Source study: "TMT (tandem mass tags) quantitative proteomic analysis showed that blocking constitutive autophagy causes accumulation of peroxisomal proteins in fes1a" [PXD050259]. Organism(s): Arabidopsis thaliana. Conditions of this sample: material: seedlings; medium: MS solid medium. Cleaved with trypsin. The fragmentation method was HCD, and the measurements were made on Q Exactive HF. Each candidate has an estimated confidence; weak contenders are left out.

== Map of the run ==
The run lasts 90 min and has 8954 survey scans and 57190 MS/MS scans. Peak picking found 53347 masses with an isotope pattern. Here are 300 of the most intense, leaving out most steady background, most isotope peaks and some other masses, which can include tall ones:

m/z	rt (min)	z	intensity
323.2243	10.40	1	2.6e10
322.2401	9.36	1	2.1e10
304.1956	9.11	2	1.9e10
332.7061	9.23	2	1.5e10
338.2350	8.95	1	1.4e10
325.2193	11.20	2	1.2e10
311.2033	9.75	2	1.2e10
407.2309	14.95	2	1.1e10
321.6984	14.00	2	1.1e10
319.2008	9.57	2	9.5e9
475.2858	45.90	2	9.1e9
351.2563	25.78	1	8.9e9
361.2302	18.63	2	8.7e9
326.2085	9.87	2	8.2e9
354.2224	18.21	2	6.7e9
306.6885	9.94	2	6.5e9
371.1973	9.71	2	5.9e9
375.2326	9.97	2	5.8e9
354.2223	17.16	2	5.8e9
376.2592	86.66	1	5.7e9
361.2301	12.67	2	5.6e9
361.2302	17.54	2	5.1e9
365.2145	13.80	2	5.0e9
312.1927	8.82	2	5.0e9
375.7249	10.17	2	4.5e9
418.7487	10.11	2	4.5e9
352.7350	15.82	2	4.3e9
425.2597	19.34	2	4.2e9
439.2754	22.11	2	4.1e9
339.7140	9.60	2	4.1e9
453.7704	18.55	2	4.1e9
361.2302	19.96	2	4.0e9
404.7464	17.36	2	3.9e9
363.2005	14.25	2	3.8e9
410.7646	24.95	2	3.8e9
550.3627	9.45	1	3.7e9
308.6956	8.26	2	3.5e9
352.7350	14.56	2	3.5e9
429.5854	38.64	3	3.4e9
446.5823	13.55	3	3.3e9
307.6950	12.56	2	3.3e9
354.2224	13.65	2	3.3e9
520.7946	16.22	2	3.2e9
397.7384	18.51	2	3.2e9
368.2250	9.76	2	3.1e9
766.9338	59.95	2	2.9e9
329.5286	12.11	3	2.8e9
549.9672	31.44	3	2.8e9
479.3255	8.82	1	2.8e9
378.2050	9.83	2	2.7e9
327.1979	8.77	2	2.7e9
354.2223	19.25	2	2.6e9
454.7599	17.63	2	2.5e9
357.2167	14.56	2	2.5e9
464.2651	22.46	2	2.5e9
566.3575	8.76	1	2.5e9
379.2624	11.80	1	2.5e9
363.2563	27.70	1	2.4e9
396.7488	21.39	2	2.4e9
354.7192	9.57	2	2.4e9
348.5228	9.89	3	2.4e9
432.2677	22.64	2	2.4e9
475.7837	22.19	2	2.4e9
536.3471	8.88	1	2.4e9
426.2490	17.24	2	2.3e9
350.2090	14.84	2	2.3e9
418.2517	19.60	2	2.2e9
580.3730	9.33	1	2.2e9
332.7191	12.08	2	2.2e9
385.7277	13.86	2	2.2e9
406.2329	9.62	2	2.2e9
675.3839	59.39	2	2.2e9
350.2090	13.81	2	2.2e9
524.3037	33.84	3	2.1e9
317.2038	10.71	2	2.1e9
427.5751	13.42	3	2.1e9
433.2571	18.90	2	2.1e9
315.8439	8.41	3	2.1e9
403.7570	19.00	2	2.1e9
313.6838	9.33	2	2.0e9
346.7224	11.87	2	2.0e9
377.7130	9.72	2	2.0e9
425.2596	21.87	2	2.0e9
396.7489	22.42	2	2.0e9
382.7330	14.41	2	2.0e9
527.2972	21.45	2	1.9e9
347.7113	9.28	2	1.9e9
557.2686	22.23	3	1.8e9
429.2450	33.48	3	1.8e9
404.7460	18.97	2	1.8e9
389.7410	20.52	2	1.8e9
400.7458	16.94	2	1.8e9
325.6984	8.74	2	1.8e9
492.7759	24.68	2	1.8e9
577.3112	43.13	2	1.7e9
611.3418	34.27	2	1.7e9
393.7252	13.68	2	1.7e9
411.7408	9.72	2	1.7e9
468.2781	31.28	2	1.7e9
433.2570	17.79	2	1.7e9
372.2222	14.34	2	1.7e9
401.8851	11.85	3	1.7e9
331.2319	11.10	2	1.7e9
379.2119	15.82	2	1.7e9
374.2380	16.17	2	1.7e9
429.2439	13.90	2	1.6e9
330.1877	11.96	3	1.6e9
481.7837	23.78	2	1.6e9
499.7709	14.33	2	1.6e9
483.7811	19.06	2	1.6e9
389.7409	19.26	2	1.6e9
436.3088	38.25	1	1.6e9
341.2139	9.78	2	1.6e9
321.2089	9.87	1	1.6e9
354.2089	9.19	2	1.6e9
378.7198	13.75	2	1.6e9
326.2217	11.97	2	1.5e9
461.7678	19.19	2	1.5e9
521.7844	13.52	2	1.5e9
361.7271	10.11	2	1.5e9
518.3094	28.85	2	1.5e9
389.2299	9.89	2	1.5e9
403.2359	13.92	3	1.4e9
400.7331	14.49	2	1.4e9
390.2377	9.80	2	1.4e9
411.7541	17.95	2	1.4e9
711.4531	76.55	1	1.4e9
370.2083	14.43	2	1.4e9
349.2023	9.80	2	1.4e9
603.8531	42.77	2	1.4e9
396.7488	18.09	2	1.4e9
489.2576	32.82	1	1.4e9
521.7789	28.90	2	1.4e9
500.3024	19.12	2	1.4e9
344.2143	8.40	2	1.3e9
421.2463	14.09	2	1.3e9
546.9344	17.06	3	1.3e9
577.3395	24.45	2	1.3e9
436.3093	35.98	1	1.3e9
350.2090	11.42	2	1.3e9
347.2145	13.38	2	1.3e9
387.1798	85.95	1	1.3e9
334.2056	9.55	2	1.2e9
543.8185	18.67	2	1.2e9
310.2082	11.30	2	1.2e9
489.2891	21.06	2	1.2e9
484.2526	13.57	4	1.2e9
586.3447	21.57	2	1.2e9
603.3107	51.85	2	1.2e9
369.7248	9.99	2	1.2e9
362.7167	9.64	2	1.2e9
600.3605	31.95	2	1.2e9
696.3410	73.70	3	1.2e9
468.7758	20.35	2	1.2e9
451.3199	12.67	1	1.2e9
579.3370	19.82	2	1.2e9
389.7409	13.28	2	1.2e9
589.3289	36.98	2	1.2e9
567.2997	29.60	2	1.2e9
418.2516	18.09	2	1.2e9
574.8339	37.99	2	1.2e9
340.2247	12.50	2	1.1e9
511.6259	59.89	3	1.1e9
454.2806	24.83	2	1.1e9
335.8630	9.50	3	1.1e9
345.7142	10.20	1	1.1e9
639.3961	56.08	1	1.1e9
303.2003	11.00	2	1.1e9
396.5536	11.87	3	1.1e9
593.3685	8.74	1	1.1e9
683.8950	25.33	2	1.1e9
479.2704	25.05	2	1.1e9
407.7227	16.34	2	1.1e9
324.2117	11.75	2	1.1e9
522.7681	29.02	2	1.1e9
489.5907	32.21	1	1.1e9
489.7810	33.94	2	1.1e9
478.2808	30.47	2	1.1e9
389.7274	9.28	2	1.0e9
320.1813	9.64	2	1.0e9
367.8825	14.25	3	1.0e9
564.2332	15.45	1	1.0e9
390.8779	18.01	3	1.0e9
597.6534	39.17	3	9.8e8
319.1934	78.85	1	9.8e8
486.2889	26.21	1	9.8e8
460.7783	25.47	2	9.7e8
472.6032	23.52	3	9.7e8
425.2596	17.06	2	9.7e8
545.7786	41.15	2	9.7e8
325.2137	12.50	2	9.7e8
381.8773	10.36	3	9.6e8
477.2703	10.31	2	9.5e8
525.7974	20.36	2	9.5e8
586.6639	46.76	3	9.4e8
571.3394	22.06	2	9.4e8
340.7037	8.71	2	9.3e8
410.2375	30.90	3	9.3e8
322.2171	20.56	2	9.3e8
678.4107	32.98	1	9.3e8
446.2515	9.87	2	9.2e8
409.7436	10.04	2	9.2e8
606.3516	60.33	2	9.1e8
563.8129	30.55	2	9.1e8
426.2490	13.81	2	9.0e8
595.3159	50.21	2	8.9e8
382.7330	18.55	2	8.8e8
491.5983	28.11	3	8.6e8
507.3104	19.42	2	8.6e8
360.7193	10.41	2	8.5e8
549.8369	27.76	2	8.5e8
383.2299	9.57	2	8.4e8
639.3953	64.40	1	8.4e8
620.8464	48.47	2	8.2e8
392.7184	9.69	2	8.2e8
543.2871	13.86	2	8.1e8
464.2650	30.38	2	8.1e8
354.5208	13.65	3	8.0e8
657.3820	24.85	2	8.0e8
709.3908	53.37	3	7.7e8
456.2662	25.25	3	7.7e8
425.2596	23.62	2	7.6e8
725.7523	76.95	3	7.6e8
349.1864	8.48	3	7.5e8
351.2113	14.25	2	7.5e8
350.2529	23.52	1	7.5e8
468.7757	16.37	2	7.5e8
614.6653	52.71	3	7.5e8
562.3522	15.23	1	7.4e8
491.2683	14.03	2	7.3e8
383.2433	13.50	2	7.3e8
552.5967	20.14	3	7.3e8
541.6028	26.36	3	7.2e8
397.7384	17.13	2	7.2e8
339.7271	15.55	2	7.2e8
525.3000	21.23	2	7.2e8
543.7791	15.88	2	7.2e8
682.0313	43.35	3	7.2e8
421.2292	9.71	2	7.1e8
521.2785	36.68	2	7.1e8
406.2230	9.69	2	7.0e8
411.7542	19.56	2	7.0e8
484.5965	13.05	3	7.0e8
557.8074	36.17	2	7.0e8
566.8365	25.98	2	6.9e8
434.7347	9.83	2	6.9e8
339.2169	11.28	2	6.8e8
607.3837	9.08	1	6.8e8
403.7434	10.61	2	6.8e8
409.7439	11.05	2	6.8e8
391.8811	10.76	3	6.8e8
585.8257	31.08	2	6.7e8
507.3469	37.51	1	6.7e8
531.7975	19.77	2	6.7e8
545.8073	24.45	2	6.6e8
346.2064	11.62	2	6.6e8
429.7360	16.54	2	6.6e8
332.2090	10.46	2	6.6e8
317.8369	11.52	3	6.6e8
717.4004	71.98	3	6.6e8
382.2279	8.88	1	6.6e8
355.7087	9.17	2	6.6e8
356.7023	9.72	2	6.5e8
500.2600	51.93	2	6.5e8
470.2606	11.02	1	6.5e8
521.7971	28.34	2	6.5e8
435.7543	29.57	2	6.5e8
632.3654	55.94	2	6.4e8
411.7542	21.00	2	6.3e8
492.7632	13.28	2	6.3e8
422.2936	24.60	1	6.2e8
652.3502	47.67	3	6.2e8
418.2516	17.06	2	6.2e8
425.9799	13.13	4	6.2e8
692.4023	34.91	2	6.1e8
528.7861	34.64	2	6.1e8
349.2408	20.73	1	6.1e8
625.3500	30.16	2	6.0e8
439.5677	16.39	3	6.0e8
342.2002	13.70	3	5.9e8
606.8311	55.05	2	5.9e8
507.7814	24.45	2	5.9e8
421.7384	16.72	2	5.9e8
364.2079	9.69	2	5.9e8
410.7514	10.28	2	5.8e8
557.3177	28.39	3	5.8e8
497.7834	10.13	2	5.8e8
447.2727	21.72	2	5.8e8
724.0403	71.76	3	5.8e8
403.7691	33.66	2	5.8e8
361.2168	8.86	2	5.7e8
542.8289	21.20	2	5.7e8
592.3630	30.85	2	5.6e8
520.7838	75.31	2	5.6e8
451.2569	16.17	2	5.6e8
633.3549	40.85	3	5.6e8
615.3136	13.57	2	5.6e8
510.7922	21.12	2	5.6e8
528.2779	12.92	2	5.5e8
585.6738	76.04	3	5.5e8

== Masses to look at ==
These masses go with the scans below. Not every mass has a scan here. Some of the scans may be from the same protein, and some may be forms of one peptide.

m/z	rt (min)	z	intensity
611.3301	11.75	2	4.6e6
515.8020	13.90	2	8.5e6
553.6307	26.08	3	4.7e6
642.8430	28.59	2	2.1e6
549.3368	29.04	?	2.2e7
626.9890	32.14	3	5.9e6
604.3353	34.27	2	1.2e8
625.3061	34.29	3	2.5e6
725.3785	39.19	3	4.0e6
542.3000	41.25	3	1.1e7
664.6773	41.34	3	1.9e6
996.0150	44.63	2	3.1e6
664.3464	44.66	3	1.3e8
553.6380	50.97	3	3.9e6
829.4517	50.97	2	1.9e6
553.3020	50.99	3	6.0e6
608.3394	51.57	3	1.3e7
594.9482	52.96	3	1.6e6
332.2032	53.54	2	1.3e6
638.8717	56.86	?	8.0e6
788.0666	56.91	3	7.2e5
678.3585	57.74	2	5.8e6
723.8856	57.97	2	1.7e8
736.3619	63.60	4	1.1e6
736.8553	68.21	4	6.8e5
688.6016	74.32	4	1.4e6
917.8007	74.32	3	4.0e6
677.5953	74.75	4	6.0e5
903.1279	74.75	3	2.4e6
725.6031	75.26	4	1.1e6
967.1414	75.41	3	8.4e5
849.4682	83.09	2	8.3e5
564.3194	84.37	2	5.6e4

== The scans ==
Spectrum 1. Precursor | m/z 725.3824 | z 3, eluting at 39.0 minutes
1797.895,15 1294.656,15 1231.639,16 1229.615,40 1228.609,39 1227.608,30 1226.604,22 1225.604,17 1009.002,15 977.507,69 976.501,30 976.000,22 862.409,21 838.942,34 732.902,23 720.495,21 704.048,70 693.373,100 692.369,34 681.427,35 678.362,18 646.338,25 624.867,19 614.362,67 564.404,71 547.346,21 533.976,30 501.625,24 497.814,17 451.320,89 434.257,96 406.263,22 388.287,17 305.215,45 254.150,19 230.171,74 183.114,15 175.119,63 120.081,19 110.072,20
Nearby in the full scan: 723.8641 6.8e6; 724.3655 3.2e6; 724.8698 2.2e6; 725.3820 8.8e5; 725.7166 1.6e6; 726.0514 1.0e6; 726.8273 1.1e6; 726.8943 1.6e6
Peak assignments: 434.26 -> b1, 704.05 -> precursor-CH4SO^3, 614.36 -> y6-CH4SO, 175.12 -> y1, 305.22 -> tag ion, 646.34 -> b3, 406.26 -> a1, 862.41 -> b5, 678.36 -> y6
Peptide: [TMTpro]-EPDTDK[TMTpro]SDSVGM[Oxidation]LR (prob. 75%)

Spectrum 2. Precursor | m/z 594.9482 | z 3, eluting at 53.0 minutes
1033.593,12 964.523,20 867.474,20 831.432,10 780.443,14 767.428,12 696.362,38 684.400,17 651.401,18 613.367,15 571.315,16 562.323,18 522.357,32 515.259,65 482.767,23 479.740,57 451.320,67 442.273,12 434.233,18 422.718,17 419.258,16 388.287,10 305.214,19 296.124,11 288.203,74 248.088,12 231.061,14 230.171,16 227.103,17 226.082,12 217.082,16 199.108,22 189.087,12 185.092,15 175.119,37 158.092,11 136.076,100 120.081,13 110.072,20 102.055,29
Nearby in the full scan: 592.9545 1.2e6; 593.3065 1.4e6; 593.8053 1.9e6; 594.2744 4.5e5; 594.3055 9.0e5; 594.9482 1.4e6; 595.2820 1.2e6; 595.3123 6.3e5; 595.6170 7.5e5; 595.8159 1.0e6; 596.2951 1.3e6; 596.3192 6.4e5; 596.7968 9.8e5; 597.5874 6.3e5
Peak assignments: 136.08 -> immonium Y, 515.26 -> b6^2, 479.74 -> b5^2, 102.06 -> immonium E, 110.07 -> immonium H, 305.21 -> tag ion, 684.40 -> b3, 422.72 -> b4^2, 571.32 -> b2, 231.06 -> y2-NH3, 442.27 -> b1, 248.09 -> y2
Peptide: [TMTpro]-HELC[Carbamidomethyl]NAYTELND (prob. 99%)

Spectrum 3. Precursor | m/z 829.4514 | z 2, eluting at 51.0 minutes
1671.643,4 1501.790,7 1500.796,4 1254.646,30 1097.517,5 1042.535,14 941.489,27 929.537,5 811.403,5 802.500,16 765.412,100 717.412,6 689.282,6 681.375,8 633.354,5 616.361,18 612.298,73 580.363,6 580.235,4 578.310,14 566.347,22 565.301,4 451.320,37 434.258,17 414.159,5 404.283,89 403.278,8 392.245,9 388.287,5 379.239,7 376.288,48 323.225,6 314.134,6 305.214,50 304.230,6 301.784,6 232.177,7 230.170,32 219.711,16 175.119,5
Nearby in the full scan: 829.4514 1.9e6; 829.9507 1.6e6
Peak assignments: 404.28 -> b1, 305.21 -> tag ion, 376.29 -> a1, 451.32 -> y1, 941.49 -> y5, 566.35 -> y2, 616.36 -> b3, 1042.54 -> y6, 681.38 -> y3, 314.13 -> int PDT, 689.28 -> int PDTPYD, 717.41 -> b4
Peptide: [TMTpro]-VPDTPYDDK[TMTpro] (prob. 99%)

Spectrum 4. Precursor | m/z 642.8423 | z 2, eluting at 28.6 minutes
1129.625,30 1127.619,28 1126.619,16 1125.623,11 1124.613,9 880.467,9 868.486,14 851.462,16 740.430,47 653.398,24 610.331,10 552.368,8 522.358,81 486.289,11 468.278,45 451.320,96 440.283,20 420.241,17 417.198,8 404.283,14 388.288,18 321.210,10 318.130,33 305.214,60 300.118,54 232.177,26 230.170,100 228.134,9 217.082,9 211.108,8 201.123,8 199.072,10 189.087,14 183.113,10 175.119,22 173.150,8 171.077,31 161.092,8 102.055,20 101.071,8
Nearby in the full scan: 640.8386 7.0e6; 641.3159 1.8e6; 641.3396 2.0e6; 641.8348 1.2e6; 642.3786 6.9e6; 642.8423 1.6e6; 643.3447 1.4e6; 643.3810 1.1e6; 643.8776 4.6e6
Peak assignments: 451.32 -> y1, 522.36 -> y2, 305.21 -> tag ion, 300.12 -> b3-H2O, 740.43 -> y4, 318.13 -> b3, 171.08 -> b2-H2O, 653.40 -> y3, 102.06 -> immonium E, 851.46 -> y5-NH3, 189.09 -> b2, 868.49 -> y5, 199.07 -> int SE-H2O, 217.08 -> int SE, 228.13 -> int VQ, 101.07 -> immonium Q, 417.20 -> b4, 161.09 -> a2
Peptide: TSEVQSMAK[TMTpro] (prob. 99%)

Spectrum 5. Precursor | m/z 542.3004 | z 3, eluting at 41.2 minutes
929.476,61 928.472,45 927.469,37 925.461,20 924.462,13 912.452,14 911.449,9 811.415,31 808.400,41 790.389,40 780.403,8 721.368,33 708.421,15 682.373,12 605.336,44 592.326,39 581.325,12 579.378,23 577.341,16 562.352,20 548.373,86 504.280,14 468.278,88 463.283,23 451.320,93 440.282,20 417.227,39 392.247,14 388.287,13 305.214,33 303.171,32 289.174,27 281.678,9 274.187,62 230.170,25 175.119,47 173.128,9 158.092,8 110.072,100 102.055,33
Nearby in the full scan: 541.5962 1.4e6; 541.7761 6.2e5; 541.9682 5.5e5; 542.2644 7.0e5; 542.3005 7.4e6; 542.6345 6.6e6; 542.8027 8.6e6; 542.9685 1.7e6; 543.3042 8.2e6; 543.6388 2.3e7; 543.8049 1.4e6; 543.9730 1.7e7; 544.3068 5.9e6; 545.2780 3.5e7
Peak assignments: 110.07 -> immonium H, 451.32 -> y1, 468.28 -> b1, 548.37 -> y2, 605.34 -> b2, 417.23 -> b4^2, 102.06 -> immonium E, 305.21 -> tag ion, 303.17 -> b2^2, 440.28 -> a1, 577.34 -> a2
Peptide: [TMTpro]-YHLDEDPK[TMTpro] (prob. 99%)

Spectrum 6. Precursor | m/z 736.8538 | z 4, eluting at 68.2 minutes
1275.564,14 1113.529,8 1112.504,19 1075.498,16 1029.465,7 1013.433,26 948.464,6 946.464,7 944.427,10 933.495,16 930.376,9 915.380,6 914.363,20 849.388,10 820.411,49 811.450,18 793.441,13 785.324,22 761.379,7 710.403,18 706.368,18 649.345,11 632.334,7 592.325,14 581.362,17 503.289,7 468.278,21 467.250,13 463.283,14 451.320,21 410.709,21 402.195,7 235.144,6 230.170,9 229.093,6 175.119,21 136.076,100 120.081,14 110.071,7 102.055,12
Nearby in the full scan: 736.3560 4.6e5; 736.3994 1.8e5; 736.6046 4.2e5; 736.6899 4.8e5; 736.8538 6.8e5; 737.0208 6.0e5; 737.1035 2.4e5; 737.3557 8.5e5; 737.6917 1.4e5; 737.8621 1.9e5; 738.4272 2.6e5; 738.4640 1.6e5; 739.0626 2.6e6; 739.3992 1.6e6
Peak assignments: 136.08 -> immonium Y, 468.28 -> b1, 175.12 -> y1, 710.40 -> b3, 811.45 -> b4, 581.36 -> b2, 1075.50 -> y10, 793.44 -> b4-H2O, 102.06 -> immonium E, 503.29 -> y5, 110.07 -> immonium H, 632.33 -> y6, 761.38 -> y7, 946.46 -> y9
Peptide: [TMTpro]-YIETYGSLNN[Deamidated]GDHVENAEESLAGR with an M+1 precursor (prob. 70%) / [TMTpro]-YIETYGSLN[Deamidated]NGDHVENAEESLAGR with an M+1 precursor (prob. 15%)

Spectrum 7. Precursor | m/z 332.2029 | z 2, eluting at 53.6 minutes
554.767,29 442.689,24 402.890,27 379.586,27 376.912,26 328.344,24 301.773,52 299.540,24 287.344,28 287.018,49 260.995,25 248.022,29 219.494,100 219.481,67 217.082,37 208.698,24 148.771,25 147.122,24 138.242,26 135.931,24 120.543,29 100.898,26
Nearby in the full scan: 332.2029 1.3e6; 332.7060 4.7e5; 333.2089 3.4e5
Peak assignments: no assignments
Peptide: no reliable match

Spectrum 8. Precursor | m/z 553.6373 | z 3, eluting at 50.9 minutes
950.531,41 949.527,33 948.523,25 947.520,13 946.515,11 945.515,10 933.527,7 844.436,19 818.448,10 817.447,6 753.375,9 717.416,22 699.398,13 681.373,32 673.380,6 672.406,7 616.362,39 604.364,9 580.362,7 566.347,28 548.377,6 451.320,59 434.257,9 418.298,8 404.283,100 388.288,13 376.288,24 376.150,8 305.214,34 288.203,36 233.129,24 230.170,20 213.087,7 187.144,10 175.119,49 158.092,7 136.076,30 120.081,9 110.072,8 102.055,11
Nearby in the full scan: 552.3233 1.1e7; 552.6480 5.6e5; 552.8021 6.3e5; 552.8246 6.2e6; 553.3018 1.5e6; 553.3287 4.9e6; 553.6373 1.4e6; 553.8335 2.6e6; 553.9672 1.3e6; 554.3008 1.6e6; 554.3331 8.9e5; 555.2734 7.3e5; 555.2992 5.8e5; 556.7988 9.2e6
Peak assignments: 404.28 -> b1, 451.32 -> y1, 616.36 -> b3, 305.21 -> tag ion, 681.37 -> y3, 136.08 -> immonium Y, 566.35 -> y2, 376.29 -> a1, 717.42 -> b4, 844.44 -> y4, 699.40 -> b4-H2O, 376.15 -> int PYD, 213.09 -> int PD
Peptide: [TMTpro]-VPDTPYDDK[TMTpro] with an M+1 precursor (prob. 99%)

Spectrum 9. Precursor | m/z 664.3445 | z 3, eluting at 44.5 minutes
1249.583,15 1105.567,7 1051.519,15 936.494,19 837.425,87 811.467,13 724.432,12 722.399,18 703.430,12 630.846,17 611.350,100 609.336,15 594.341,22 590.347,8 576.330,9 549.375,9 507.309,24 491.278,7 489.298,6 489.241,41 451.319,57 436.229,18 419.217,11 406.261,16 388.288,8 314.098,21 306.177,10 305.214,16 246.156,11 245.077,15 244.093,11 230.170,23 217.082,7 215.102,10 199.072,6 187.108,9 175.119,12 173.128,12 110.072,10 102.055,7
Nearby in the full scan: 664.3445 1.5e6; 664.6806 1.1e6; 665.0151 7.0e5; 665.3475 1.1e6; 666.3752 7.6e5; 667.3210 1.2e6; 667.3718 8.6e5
Peak assignments: 611.35 -> y2, 837.43 -> b5, 451.32 -> y1, 507.31 -> b2, 594.34 -> b3, 936.49 -> b6, 722.40 -> b4, 305.21 -> tag ion, 406.26 -> b1, 245.08 -> int DE, 1051.52 -> b7, 1249.58 -> b9-H2O, 811.47 -> y4, 724.43 -> y3, 244.09 -> int QD, 215.10 -> int DV, 306.18 -> y2^2, 187.11 -> int DV-CO, 576.33 -> b3-H2O, 217.08 -> int ES, 102.06 -> immonium E, 489.30 -> b2-H2O, 199.07 -> int ES-H2O
Peptide: [TMTpro]-TTSQDVDESIC[Carbamidomethyl]K[TMTpro] (prob. 99%)

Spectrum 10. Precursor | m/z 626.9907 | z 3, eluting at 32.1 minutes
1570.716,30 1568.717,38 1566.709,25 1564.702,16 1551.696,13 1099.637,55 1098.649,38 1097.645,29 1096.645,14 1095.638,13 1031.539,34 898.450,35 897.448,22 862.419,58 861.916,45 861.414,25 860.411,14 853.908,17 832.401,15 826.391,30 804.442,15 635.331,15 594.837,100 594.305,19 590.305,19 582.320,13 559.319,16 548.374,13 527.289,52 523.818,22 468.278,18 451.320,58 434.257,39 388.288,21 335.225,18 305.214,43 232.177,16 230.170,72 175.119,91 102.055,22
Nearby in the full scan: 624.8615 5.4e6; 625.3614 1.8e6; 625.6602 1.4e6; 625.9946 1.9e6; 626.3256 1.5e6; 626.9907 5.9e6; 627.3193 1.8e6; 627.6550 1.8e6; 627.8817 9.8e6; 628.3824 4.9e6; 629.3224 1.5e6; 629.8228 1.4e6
Peak assignments: 175.12 -> y1, 527.29 -> y6^2, 305.21 -> tag ion, 434.26 -> y4^2, 826.39 -> b4, 102.06 -> immonium E, 468.28 -> b1, 582.32 -> b2
Peptide: [TMTpro]-YNEDGEEMK[TMTpro]R (prob. 99%)

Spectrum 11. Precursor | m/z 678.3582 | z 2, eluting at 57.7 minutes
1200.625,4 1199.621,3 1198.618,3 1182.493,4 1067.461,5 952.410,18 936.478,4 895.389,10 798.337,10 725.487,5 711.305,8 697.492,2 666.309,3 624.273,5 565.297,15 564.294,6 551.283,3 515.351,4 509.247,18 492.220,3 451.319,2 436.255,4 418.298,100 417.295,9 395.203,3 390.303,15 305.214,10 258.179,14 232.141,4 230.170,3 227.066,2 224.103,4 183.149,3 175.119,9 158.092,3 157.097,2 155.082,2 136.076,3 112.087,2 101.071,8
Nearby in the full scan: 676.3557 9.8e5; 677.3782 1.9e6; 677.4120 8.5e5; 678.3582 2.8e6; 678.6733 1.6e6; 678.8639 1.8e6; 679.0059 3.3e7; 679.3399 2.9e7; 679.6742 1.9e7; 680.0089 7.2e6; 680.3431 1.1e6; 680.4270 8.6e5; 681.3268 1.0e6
Peak assignments: 305.21 -> tag ion, 175.12 -> y1, 936.48 -> y8, 158.09 -> y1-NH3, 112.09 -> immonium R-NH3
Peptide: [TMTpro]-DTEFEAALR (prob. 70%)
Probable co-eluting peptide: [TMTpro]-LPPLQDDGPSSDNYGR [z=3] - 232.14 -> y2, 395.20 -> y3, 509.25 -> y4, 515.35 -> b2, 624.27 -> y5, 711.31 -> y6, 725.49 -> b4, 798.34 -> y7, 895.39 -> y8, 952.41 -> y9

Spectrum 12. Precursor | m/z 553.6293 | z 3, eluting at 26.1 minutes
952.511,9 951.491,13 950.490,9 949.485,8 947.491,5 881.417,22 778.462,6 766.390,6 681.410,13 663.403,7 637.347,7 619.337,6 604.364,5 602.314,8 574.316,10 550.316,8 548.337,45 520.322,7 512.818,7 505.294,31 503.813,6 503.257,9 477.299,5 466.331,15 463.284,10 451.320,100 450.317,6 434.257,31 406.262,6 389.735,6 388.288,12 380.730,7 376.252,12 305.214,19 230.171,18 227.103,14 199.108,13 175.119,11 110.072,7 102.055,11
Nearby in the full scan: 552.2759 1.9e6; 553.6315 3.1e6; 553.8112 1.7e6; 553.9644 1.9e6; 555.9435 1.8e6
Peak assignments: 451.32 -> y1, 881.42 -> b6, 305.21 -> tag ion, 227.10 -> int PE, 199.11 -> int PE-CO, 681.41 -> y3, 376.25 -> b1, 102.06 -> immonium E, 463.28 -> b2, 503.26 -> y6-NH3^2, 550.32 -> b3, 637.35 -> b4, 380.73 -> y4-H2O^2, 663.40 -> y3-H2O, 766.39 -> b5, 389.74 -> y4^2, 778.46 -> y4, 619.34 -> b4-H2O
Peptide: [TMTpro]-ASSSEDPETK[TMTpro] (prob. 99%)

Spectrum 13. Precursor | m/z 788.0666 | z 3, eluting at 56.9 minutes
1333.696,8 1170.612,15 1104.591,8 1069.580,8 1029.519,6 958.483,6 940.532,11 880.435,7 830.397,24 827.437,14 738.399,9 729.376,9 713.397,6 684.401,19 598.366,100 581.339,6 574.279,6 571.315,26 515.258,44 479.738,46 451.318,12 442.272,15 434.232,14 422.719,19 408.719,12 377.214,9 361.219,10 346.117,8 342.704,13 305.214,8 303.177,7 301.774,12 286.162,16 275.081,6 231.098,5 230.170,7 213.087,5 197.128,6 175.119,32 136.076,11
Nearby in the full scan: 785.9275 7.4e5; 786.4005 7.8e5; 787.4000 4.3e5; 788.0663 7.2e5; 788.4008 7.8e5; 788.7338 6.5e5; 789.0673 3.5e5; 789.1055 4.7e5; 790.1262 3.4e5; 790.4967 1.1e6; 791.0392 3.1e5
Against scan 2, this peptide measures about 579.36 Da heavier. Recurring here: that scan's b1, b2, b3, b4^2, b5^2 and b6^2. Moved by the same mass: that scan's y2 to 827.44 (y7 here).
Peak assignments: 598.37 -> y5, 479.74 -> b5^2, 515.26 -> b6^2, 175.12 -> y1, 571.32 -> b2, 422.72 -> b4^2, 684.40 -> b3, 286.16 -> b2^2, 1170.61 -> y10, 442.27 -> b1, 827.44 -> y7, 342.70 -> b3^2, 136.08 -> immonium Y, 940.53 -> y8, 305.21 -> tag ion, 346.12 -> int C[Carbamidomethyl]NA, 303.18 -> y2, 958.48 -> b5, 713.40 -> y6, 197.13 -> int PV, 581.34 -> y5-NH3, 275.08 -> int C[Carbamidomethyl]N, 1029.52 -> b6, 231.10 -> int TE, 213.09 -> int DP
Peptide: [TMTpro]-HELC[Carbamidomethyl]NAYTELNDPVVQR (prob. 99%)

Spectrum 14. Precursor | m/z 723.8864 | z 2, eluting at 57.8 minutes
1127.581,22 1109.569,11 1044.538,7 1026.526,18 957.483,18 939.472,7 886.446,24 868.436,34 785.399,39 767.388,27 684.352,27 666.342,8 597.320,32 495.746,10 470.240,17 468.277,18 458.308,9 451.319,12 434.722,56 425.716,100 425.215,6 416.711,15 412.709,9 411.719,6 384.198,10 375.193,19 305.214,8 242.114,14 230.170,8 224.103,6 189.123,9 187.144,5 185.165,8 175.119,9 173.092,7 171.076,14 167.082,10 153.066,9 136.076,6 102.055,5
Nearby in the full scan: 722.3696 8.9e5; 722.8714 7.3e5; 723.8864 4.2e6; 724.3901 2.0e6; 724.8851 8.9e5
Peak assignments: 785.40 -> b4, 868.44 -> b5-H2O, 597.32 -> b2, 767.39 -> b4-H2O, 684.35 -> b3, 886.45 -> b5, 957.48 -> b6, 468.28 -> b1, 189.12 -> y2, 666.34 -> b3-H2O, 305.21 -> tag ion, 173.09 -> int TA, 939.47 -> b6-H2O, 136.08 -> immonium Y, 102.06 -> immonium E
Peptide: [TMTpro]-YESTTASTLVA (prob. 99%)

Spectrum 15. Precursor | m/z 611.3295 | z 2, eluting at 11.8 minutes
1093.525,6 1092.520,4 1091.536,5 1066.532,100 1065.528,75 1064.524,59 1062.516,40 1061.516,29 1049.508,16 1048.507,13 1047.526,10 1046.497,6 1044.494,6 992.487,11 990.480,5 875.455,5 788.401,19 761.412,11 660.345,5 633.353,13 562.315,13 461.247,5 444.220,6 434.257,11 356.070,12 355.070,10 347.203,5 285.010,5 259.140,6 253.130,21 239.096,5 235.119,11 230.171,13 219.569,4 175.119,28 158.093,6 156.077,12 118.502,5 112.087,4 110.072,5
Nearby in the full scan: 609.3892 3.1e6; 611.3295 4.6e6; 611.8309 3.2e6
Peak assignments: 175.12 -> y1, 788.40 -> y7, 633.35 -> b3, 562.32 -> b2, 434.26 -> b1, 761.41 -> b4, 158.09 -> y1-NH3, 259.14 -> y2-NH3, 444.22 -> y4-NH3, 660.35 -> y6, 875.46 -> b5, 347.20 -> y3, 461.25 -> y4, 112.09 -> immonium R-NH3
Peptide: [TMTpro]-EQAQNATR (prob. 99%)

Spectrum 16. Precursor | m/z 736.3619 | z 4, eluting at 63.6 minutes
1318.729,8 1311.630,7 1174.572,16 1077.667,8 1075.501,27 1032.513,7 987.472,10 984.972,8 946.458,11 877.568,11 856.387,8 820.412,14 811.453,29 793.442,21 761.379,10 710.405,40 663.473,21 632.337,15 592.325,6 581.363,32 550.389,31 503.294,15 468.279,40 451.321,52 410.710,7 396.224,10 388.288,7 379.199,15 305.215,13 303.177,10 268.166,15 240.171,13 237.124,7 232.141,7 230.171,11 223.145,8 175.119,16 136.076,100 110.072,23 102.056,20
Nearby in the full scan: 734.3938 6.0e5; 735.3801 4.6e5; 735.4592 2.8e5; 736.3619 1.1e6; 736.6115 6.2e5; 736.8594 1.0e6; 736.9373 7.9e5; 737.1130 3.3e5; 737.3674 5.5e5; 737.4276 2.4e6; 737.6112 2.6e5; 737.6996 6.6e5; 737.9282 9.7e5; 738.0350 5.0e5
Peak assignments: 136.08 -> immonium Y, 710.41 -> b3, 468.28 -> b1, 581.36 -> b2, 811.45 -> b4, 1075.50 -> y10, 110.07 -> immonium H, 793.44 -> b4-H2O, 102.06 -> immonium E, 175.12 -> y1, 1174.57 -> y11, 632.34 -> y6, 503.29 -> y5, 305.22 -> tag ion, 946.46 -> y9, 761.38 -> y7, 303.18 -> y3, 856.39 -> y16^2, 1311.63 -> y12, 232.14 -> y2
Peptide: [TMTpro]-YIETYGSLNNGDHVENAEESLAGR (prob. 90%)

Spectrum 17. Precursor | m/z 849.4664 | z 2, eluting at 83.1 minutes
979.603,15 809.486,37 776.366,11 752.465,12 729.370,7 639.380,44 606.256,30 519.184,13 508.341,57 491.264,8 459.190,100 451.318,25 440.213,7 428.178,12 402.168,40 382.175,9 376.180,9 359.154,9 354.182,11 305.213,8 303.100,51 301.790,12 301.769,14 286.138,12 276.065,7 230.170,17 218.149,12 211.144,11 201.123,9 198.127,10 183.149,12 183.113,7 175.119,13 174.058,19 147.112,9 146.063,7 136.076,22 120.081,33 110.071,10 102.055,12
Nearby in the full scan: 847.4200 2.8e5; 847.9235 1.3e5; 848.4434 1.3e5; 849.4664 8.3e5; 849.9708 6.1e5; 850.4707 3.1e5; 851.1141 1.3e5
Peak assignments: 459.19 -> b4, 508.34 -> y2, 303.10 -> b2, 639.38 -> y3, 402.17 -> b3, 809.49 -> y5, 120.08 -> immonium F, 606.26 -> b5, 451.32 -> y1, 174.06 -> b1, 752.47 -> y4, 102.06 -> immonium E, 286.14 -> int EVG, 776.37 -> b7, 305.21 -> tag ion, 146.06 -> a1
Peptide: [Acetyl]-MEVGFLGLGIMGK[TMTpro] (prob. 99%)

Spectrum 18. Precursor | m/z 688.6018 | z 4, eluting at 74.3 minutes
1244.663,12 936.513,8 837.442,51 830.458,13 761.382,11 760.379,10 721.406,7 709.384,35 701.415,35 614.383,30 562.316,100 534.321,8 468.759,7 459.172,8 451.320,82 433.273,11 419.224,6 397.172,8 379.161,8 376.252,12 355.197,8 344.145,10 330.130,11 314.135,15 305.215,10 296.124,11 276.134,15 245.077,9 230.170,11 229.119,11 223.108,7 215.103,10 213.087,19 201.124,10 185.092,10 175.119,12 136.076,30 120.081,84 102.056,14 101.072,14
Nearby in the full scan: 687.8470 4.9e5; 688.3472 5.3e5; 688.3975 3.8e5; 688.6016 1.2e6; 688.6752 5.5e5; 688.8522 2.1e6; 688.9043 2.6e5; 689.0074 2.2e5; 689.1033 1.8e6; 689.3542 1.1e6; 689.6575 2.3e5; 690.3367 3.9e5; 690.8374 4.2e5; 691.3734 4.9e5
Peak assignments: 562.32 -> b3, 120.08 -> immonium F, 451.32 -> y1, 837.44 -> b5, 701.42 -> y3, 709.38 -> b4, 614.38 -> y2, 136.08 -> immonium Y, 213.09 -> int PD, 276.13 -> int FQ, 314.14 -> int PDT, 102.06 -> immonium E, 101.07 -> immonium Q, 830.46 -> y4, 376.25 -> b1, 433.27 -> b2, 330.13 -> int DVD, 296.12 -> int PDT-H2O, 229.12 -> int VE, 185.09 -> int PD-CO, 344.15 -> int VED, 305.22 -> tag ion, 201.12 -> int VE-CO, 215.10 -> int DV, 245.08 -> int ED, 534.32 -> a3, 936.51 -> b6, 459.17 -> int EDVD
Peptide: [TMTpro]-AGEFQVEDVDIPDTTESYK[TMTpro] (prob. 99%)

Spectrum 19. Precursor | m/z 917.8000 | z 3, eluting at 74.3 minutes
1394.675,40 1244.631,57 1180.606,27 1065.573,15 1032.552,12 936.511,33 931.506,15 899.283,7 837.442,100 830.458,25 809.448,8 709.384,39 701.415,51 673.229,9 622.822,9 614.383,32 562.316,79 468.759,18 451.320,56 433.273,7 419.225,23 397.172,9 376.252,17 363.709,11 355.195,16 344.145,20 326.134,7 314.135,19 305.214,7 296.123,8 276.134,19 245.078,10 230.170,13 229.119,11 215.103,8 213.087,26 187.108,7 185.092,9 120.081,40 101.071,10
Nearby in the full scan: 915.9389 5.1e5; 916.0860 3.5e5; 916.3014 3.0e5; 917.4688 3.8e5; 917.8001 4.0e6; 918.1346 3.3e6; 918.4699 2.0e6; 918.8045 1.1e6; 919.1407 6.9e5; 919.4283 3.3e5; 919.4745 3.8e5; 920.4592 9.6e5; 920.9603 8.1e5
The same neutral mass as scan 18, at another charge and at about the same time. The peaks in common include scan 18's b3, b4, b5, b6, y1, y2, y3 and y4.
Peak assignments: 837.44 -> b5, 562.32 -> b3, 1244.63 -> y8, 451.32 -> y1, 701.42 -> y3, 120.08 -> immonium F, 1394.68 -> b10, 709.38 -> b4, 936.51 -> b6, 614.38 -> y2, 213.09 -> int PD, 830.46 -> y4, 344.15 -> int VED, 276.13 -> int FQ, 314.14 -> int PDT, 376.25 -> b1, 931.51 -> y5, 1032.55 -> y6, 229.12 -> int VE, 101.07 -> immonium Q, 245.08 -> int ED, 622.82 -> y8^2, 185.09 -> int PD-CO, 296.12 -> int PDT-H2O, 215.10 -> int DV, 809.45 -> a5, 326.13 -> int VED-H2O, 305.21 -> tag ion, 187.11 -> int DV-CO, 433.27 -> b2
Peptide: [TMTpro]-AGEFQVEDVDIPDTTESYK[TMTpro] (prob. 99%)

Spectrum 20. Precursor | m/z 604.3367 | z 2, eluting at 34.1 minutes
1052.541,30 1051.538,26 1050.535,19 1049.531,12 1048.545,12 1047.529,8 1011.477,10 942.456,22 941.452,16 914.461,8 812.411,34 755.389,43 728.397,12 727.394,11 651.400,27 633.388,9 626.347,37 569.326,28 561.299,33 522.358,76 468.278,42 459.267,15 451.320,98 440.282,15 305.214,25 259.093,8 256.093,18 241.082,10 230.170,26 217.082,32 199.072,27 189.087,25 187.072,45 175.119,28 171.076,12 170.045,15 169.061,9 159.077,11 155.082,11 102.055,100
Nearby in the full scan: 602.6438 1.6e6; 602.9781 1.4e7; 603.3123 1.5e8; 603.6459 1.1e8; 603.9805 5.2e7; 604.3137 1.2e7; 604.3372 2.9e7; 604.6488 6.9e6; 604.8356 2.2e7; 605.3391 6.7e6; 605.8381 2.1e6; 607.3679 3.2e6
Peak assignments: 102.06 -> immonium E, 561.30 -> y5, 175.12 -> y1, 305.21 -> tag ion
Peptide: [TMTpro]-NLDSAVER (prob. 90%)
Probable co-eluting peptide: [TMTpro]-YTGEGESEEAK[TMTpro] [z=3] - 451.32 -> y1, 522.36 -> y2, 569.33 -> b2, 626.35 -> b3, 651.40 -> y3, 755.39 -> b4, 812.41 -> b5, 941.45 -> b6

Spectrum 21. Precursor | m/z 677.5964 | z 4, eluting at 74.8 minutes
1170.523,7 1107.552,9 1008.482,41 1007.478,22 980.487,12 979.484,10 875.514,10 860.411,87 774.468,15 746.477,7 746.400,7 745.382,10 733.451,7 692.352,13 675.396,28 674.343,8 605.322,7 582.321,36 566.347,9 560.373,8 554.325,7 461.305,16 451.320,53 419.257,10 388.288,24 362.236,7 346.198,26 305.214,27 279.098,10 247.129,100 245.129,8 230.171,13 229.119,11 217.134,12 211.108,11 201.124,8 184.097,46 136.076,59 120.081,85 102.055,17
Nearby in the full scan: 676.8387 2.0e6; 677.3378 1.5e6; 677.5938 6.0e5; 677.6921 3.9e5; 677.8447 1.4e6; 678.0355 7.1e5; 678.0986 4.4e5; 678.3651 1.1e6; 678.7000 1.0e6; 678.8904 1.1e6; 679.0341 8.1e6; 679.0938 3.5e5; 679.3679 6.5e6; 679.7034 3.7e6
Peak assignments: 120.08 -> immonium F, 136.08 -> immonium Y, 1008.48 -> y15-NH3^2, 675.40 -> b4, 305.21 -> tag ion, 102.06 -> immonium E, 461.31 -> b2, 774.47 -> b5, 875.51 -> b6, 566.35 -> y2, 560.37 -> b3, 362.24 -> b1, 746.48 -> a5
Peptide: [TMTpro]-GVVDVTNSYAVPFEEDDK[TMTpro]D (prob. 85%)

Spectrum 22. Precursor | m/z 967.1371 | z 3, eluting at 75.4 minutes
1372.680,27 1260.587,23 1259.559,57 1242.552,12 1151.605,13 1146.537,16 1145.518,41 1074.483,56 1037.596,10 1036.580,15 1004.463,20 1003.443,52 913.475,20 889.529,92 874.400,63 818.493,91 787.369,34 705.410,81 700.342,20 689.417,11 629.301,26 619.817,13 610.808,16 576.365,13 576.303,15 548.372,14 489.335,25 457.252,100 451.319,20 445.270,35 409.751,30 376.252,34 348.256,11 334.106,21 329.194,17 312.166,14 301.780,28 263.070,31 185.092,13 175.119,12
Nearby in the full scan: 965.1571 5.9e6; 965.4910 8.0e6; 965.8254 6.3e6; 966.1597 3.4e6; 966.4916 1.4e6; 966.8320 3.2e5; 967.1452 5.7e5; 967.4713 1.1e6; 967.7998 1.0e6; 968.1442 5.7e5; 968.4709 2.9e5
Peak assignments: 457.25 -> y5, 889.53 -> b6, 818.49 -> b5, 705.41 -> b4, 874.40 -> y10, 1259.56 -> y14, 1074.48 -> y12, 1003.44 -> y11, 1145.52 -> y13, 376.25 -> b1, 787.37 -> y9, 263.07 -> int M[Oxidation]D, 629.30 -> y7, 489.34 -> b2, 334.11 -> int AM[Oxidation]D, 700.34 -> y8, 329.19 -> y3, 312.17 -> y3-NH3, 548.37 -> a3, 576.37 -> b3, 175.12 -> y1, 348.26 -> a1
Peptide: [TMTpro]-ALSELAM[Oxidation]DSSTTLNAAESSAGDGAGPR (prob. 99%)

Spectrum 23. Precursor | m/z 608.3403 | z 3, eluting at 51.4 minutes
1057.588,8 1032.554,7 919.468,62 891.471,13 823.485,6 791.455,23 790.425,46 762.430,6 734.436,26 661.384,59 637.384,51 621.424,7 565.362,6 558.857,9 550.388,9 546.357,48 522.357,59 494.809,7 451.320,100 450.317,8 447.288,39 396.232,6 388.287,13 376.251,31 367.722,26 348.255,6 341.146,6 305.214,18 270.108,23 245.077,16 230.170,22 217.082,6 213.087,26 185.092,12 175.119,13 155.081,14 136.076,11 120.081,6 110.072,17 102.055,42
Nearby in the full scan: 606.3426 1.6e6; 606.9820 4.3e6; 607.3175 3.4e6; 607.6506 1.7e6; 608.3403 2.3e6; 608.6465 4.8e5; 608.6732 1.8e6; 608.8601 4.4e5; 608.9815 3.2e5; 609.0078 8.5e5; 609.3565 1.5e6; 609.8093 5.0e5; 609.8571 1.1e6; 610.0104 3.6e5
Peak assignments: 451.32 -> y1, 919.47 -> b6, 661.38 -> b4, 522.36 -> y2, 637.38 -> y3, 546.36 -> b3, 790.43 -> b5, 102.06 -> immonium E, 447.29 -> b2, 376.25 -> b1, 213.09 -> int PD, 367.72 -> y4^2, 734.44 -> y4, 270.11 -> int GPD, 791.46 -> y5, 305.21 -> tag ion, 245.08 -> int DE, 155.08 -> int GP, 891.47 -> a6, 185.09 -> int PD-CO, 1032.55 -> b7, 396.23 -> y5^2, 762.43 -> a5, 341.15 -> int GPDA, 348.26 -> a1, 217.08 -> int DE-CO
Peptide: [TMTpro]-AAVDEELGPDAK[TMTpro] (prob. 99%)

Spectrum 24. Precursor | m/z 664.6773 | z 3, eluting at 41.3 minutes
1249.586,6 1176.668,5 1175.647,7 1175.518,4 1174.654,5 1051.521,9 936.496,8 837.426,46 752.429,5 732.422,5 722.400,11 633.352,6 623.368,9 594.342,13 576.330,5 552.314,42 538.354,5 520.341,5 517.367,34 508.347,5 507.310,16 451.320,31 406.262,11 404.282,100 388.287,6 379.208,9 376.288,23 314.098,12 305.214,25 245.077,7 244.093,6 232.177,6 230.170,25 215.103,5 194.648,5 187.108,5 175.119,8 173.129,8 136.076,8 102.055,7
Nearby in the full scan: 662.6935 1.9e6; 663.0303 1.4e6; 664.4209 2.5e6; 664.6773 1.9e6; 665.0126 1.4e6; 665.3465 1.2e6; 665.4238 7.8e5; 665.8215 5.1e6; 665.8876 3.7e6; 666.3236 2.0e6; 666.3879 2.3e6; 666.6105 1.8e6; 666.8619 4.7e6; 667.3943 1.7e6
Peak assignments: 837.43 -> b5, 451.32 -> y1, 305.21 -> tag ion, 507.31 -> b2, 594.34 -> b3, 722.40 -> b4, 406.26 -> b1, 1051.52 -> b7, 936.50 -> b6, 102.06 -> immonium E, 1249.59 -> b9-H2O, 576.33 -> b3-H2O
Peptide: [TMTpro]-TTSQDVDESIC[Carbamidomethyl]K[TMTpro] with an M+1 precursor (prob. 99%)

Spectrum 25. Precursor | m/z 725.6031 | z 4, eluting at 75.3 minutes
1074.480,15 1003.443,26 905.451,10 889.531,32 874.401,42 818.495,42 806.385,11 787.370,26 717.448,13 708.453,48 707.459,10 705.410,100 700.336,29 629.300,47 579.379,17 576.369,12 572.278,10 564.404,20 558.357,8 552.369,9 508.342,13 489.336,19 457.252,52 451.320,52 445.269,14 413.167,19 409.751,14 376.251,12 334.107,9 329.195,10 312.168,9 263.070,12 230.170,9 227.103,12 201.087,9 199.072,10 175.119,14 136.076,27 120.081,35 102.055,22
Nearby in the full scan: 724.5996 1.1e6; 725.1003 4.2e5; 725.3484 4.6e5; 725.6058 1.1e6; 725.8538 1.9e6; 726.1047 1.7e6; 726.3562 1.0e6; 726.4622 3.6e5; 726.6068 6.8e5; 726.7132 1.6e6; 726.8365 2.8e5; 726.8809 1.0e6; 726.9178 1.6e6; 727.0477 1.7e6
Same neutral mass as scan 22, in a different charge state and at about the same time. The peaks in common include scan 22's y3, y5, y7, y8, y9, y10, y11 and y12.
Peak assignments: 705.41 -> b4, 457.25 -> y5, 629.30 -> y7, 818.50 -> b5, 874.40 -> y10, 889.53 -> b6, 700.34 -> y8, 787.37 -> y9, 1003.44 -> y11, 102.06 -> immonium E, 489.34 -> b2, 1074.48 -> y12, 175.12 -> y1, 263.07 -> int M[Oxidation]D, 376.25 -> b1, 576.37 -> b3, 572.28 -> y6, 329.20 -> y3, 312.17 -> y3-NH3, 334.11 -> int AM[Oxidation]D, 201.09 -> int AE, 558.36 -> b3-H2O
Peptide: [TMTpro]-ALSELAM[Oxidation]DSSTTLNAAESSAGDGAGPR (prob. 99%)

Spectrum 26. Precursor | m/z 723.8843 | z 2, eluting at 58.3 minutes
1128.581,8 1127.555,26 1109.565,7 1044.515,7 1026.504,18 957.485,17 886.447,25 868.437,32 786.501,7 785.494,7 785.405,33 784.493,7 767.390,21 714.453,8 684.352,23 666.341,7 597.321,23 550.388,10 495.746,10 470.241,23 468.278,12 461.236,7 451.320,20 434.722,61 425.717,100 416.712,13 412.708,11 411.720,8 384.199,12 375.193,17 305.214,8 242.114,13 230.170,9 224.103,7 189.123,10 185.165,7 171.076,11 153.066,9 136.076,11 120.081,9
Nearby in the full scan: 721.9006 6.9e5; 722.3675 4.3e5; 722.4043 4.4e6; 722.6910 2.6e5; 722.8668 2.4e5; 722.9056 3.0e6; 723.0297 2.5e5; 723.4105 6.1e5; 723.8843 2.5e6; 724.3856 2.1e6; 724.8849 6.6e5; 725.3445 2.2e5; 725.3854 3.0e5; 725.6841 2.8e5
The same precursor as scan 14. Shared peaks include scan 14's b1, b2, b3, b4, b5, b6 and y2.
Peak assignments: 785.41 -> b4, 868.44 -> b5-H2O, 1127.56 -> b8-H2O, 886.45 -> b5, 597.32 -> b2, 684.35 -> b3, 767.39 -> b4-H2O, 1026.50 -> b7-H2O, 957.49 -> b6, 468.28 -> b1, 136.08 -> immonium Y, 189.12 -> y2, 305.21 -> tag ion, 666.34 -> b3-H2O, 1044.52 -> b7
Peptide: [TMTpro]-YESTTASTLVA (prob. 99%)

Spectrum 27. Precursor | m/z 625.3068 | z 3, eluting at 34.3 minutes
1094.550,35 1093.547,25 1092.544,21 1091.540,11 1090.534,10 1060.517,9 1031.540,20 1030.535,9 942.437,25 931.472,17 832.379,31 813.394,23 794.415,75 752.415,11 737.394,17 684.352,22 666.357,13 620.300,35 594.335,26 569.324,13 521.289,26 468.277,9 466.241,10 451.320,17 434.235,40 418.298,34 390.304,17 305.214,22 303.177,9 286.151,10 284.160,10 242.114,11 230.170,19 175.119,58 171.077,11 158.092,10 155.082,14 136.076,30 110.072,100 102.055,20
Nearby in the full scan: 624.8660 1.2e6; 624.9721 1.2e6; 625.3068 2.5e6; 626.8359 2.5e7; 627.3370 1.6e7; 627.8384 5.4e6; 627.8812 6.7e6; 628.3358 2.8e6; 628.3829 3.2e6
Peak assignments: 110.07 -> immonium H, 794.42 -> y7, 175.12 -> y1, 136.08 -> immonium Y, 521.29 -> b2, 942.44 -> b5, 813.39 -> b4, 305.21 -> tag ion, 684.35 -> b3, 102.06 -> immonium E, 931.47 -> y8, 737.39 -> y6, 666.36 -> y5, 158.09 -> y1-NH3, 466.24 -> y8^2, 286.15 -> y2-NH3, 303.18 -> y2, 1060.52 -> y9
Peptide: [TMTpro]-SEYEEHGASYIQR with an M+1 precursor (prob. 99%)

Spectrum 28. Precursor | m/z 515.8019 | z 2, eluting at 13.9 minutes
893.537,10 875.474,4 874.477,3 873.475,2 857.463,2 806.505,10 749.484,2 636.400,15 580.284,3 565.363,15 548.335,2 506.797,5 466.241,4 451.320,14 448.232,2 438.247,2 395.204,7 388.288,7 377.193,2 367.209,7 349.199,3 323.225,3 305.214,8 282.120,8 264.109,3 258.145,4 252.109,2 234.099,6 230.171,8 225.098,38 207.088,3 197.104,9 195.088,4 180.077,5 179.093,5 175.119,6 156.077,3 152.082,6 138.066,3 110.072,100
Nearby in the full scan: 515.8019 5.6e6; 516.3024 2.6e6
Peak assignments: 110.07 -> immonium H, 225.10 -> b2, 636.40 -> y3, 565.36 -> y2, 451.32 -> y1, 893.54 -> y6, 806.51 -> y5, 197.10 -> a2, 282.12 -> b3, 305.21 -> tag ion, 367.21 -> a4, 395.20 -> b4, 506.80 -> precursor-H2O^2, 466.24 -> b5, 258.15 -> int SGL, 264.11 -> b3-H2O, 207.09 -> b2-H2O, 580.28 -> b6, 749.48 -> y4, 377.19 -> b4-H2O, 438.25 -> a5, 548.34 -> y2-NH3, 448.23 -> b5-H2O
Peptide: HSGLANK[TMTpro] (prob. 99%)

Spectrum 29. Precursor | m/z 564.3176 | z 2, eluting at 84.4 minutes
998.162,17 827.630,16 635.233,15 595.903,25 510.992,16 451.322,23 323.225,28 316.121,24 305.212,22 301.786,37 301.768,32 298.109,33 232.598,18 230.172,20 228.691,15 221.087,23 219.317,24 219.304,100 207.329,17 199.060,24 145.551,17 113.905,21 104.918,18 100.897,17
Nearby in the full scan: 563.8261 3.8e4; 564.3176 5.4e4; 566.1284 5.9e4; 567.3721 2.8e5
Peak assignments: no assignments
Peptide: unassigned

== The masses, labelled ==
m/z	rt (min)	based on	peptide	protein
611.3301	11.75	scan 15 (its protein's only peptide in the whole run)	[TMTpro]-EQAQNATR	RCE1 (rests on one peptide)
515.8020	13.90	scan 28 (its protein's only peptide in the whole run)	HSGLANK[TMTpro]	RPL28A (or a close relative) (rests on one peptide)
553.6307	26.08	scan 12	[TMTpro]-ASSSEDPETK[TMTpro]	CLMP1
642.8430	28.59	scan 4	TSEVQSMAK[TMTpro]	hypothetical protein (A0A7G2EYW1)
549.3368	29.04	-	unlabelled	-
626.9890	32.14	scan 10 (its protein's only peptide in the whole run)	[TMTpro]-YNEDGEEMK[TMTpro]R	CYP83A1 (rests on one peptide)
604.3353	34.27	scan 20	[TMTpro]-NLDSAVER	CLMP1
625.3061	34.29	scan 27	[TMTpro]-SEYEEHGASYIQR with an M+1 precursor	ARP4
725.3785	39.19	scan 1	[TMTpro]-EPDTDK[TMTpro]SDSVGM[Oxidation]LR (uncertain)	CLMP1, if the peptide is right
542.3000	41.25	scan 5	[TMTpro]-YHLDEDPK[TMTpro]	hypothetical protein (A0A7G2EYW1)
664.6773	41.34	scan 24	[TMTpro]-TTSQDVDESIC[Carbamidomethyl]K[TMTpro] with an M+1 precursor	hypothetical protein (A0A7G2EYW1)
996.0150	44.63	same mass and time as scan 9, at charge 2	[TMTpro]-TTSQDVDESIC[Carbamidomethyl]K[TMTpro]	hypothetical protein (A0A7G2EYW1)
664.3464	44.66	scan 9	[TMTpro]-TTSQDVDESIC[Carbamidomethyl]K[TMTpro]	hypothetical protein (A0A7G2EYW1)
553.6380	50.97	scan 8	[TMTpro]-VPDTPYDDK[TMTpro] with an M+1 precursor	ARP4
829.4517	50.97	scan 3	[TMTpro]-VPDTPYDDK[TMTpro]	ARP4
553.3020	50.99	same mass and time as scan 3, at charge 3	[TMTpro]-VPDTPYDDK[TMTpro]	ARP4
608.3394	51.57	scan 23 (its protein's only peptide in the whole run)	[TMTpro]-AAVDEELGPDAK[TMTpro]	PRP19B (rests on one peptide)
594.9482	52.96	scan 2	[TMTpro]-HELC[Carbamidomethyl]NAYTELND	At3g11710
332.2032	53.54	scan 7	unlabelled	-
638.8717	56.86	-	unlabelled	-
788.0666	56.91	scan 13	[TMTpro]-HELC[Carbamidomethyl]NAYTELNDPVVQR	At3g11710
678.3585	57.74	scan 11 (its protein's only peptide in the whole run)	[TMTpro]-DTEFEAALR (uncertain)	At2g48020, if the peptide is right (rests on one peptide)
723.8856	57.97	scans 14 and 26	[TMTpro]-YESTTASTLVA	hypothetical protein (A0A7G2EYW1) (or a close relative)
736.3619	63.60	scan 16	[TMTpro]-YIETYGSLNNGDHVENAEESLAGR	At3g11710
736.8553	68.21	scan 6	[TMTpro]-YIETYGSLNN[Deamidated]GDHVENAEESLAGR with an M+1 precursor (uncertain)	At3g11710
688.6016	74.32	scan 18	[TMTpro]-AGEFQVEDVDIPDTTESYK[TMTpro]	ARP4
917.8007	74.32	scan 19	[TMTpro]-AGEFQVEDVDIPDTTESYK[TMTpro]	ARP4
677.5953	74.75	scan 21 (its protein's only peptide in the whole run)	[TMTpro]-GVVDVTNSYAVPFEEDDK[TMTpro]D	RPN8A (rests on one peptide)
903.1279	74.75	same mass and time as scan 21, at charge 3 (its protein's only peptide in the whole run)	[TMTpro]-GVVDVTNSYAVPFEEDDK[TMTpro]D	RPN8A (rests on one peptide)
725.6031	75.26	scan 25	[TMTpro]-ALSELAM[Oxidation]DSSTTLNAAESSAGDGAGPR	At3g11710
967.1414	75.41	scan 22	[TMTpro]-ALSELAM[Oxidation]DSSTTLNAAESSAGDGAGPR	At3g11710
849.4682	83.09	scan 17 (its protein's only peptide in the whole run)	[Acetyl]-MEVGFLGLGIMGK[TMTpro]	GLYR1 (rests on one peptide)
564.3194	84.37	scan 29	unlabelled	-

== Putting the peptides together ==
- Scans 2, 6, 13, 16, 22 and 25: 4 peptides of Lysine--tRNA ligase, cytoplasmic (At3g11710, Q9ZPI1). These scans cover residues 11-37, 122-145 and 527-543 of its 626 residues.
- Scans 3, 8, 18, 19 and 27: 3 peptides of Actin-related protein 4 (ARP4, Q84M92). These scans cover residues 237-255, 273-281 and 426-438 of its 441 residues.
- Scans 4, 5, 9, 14, 24 and 26: 4 peptides of hypothetical protein (AT9943_LOCUS14412, A0A7G2EYW1). These scans cover residues 31-39, 322-329, 450-461 and 563-573 of its 573 residues. 1 of the peptides could also come from a close relative.
- Scans 12 and 20: 2 peptides of Protein CLMP1 (CLMP1, O48802). These scans cover residues 434-443 and 708-715 of its 751 residues. Scan 1 may belong here too.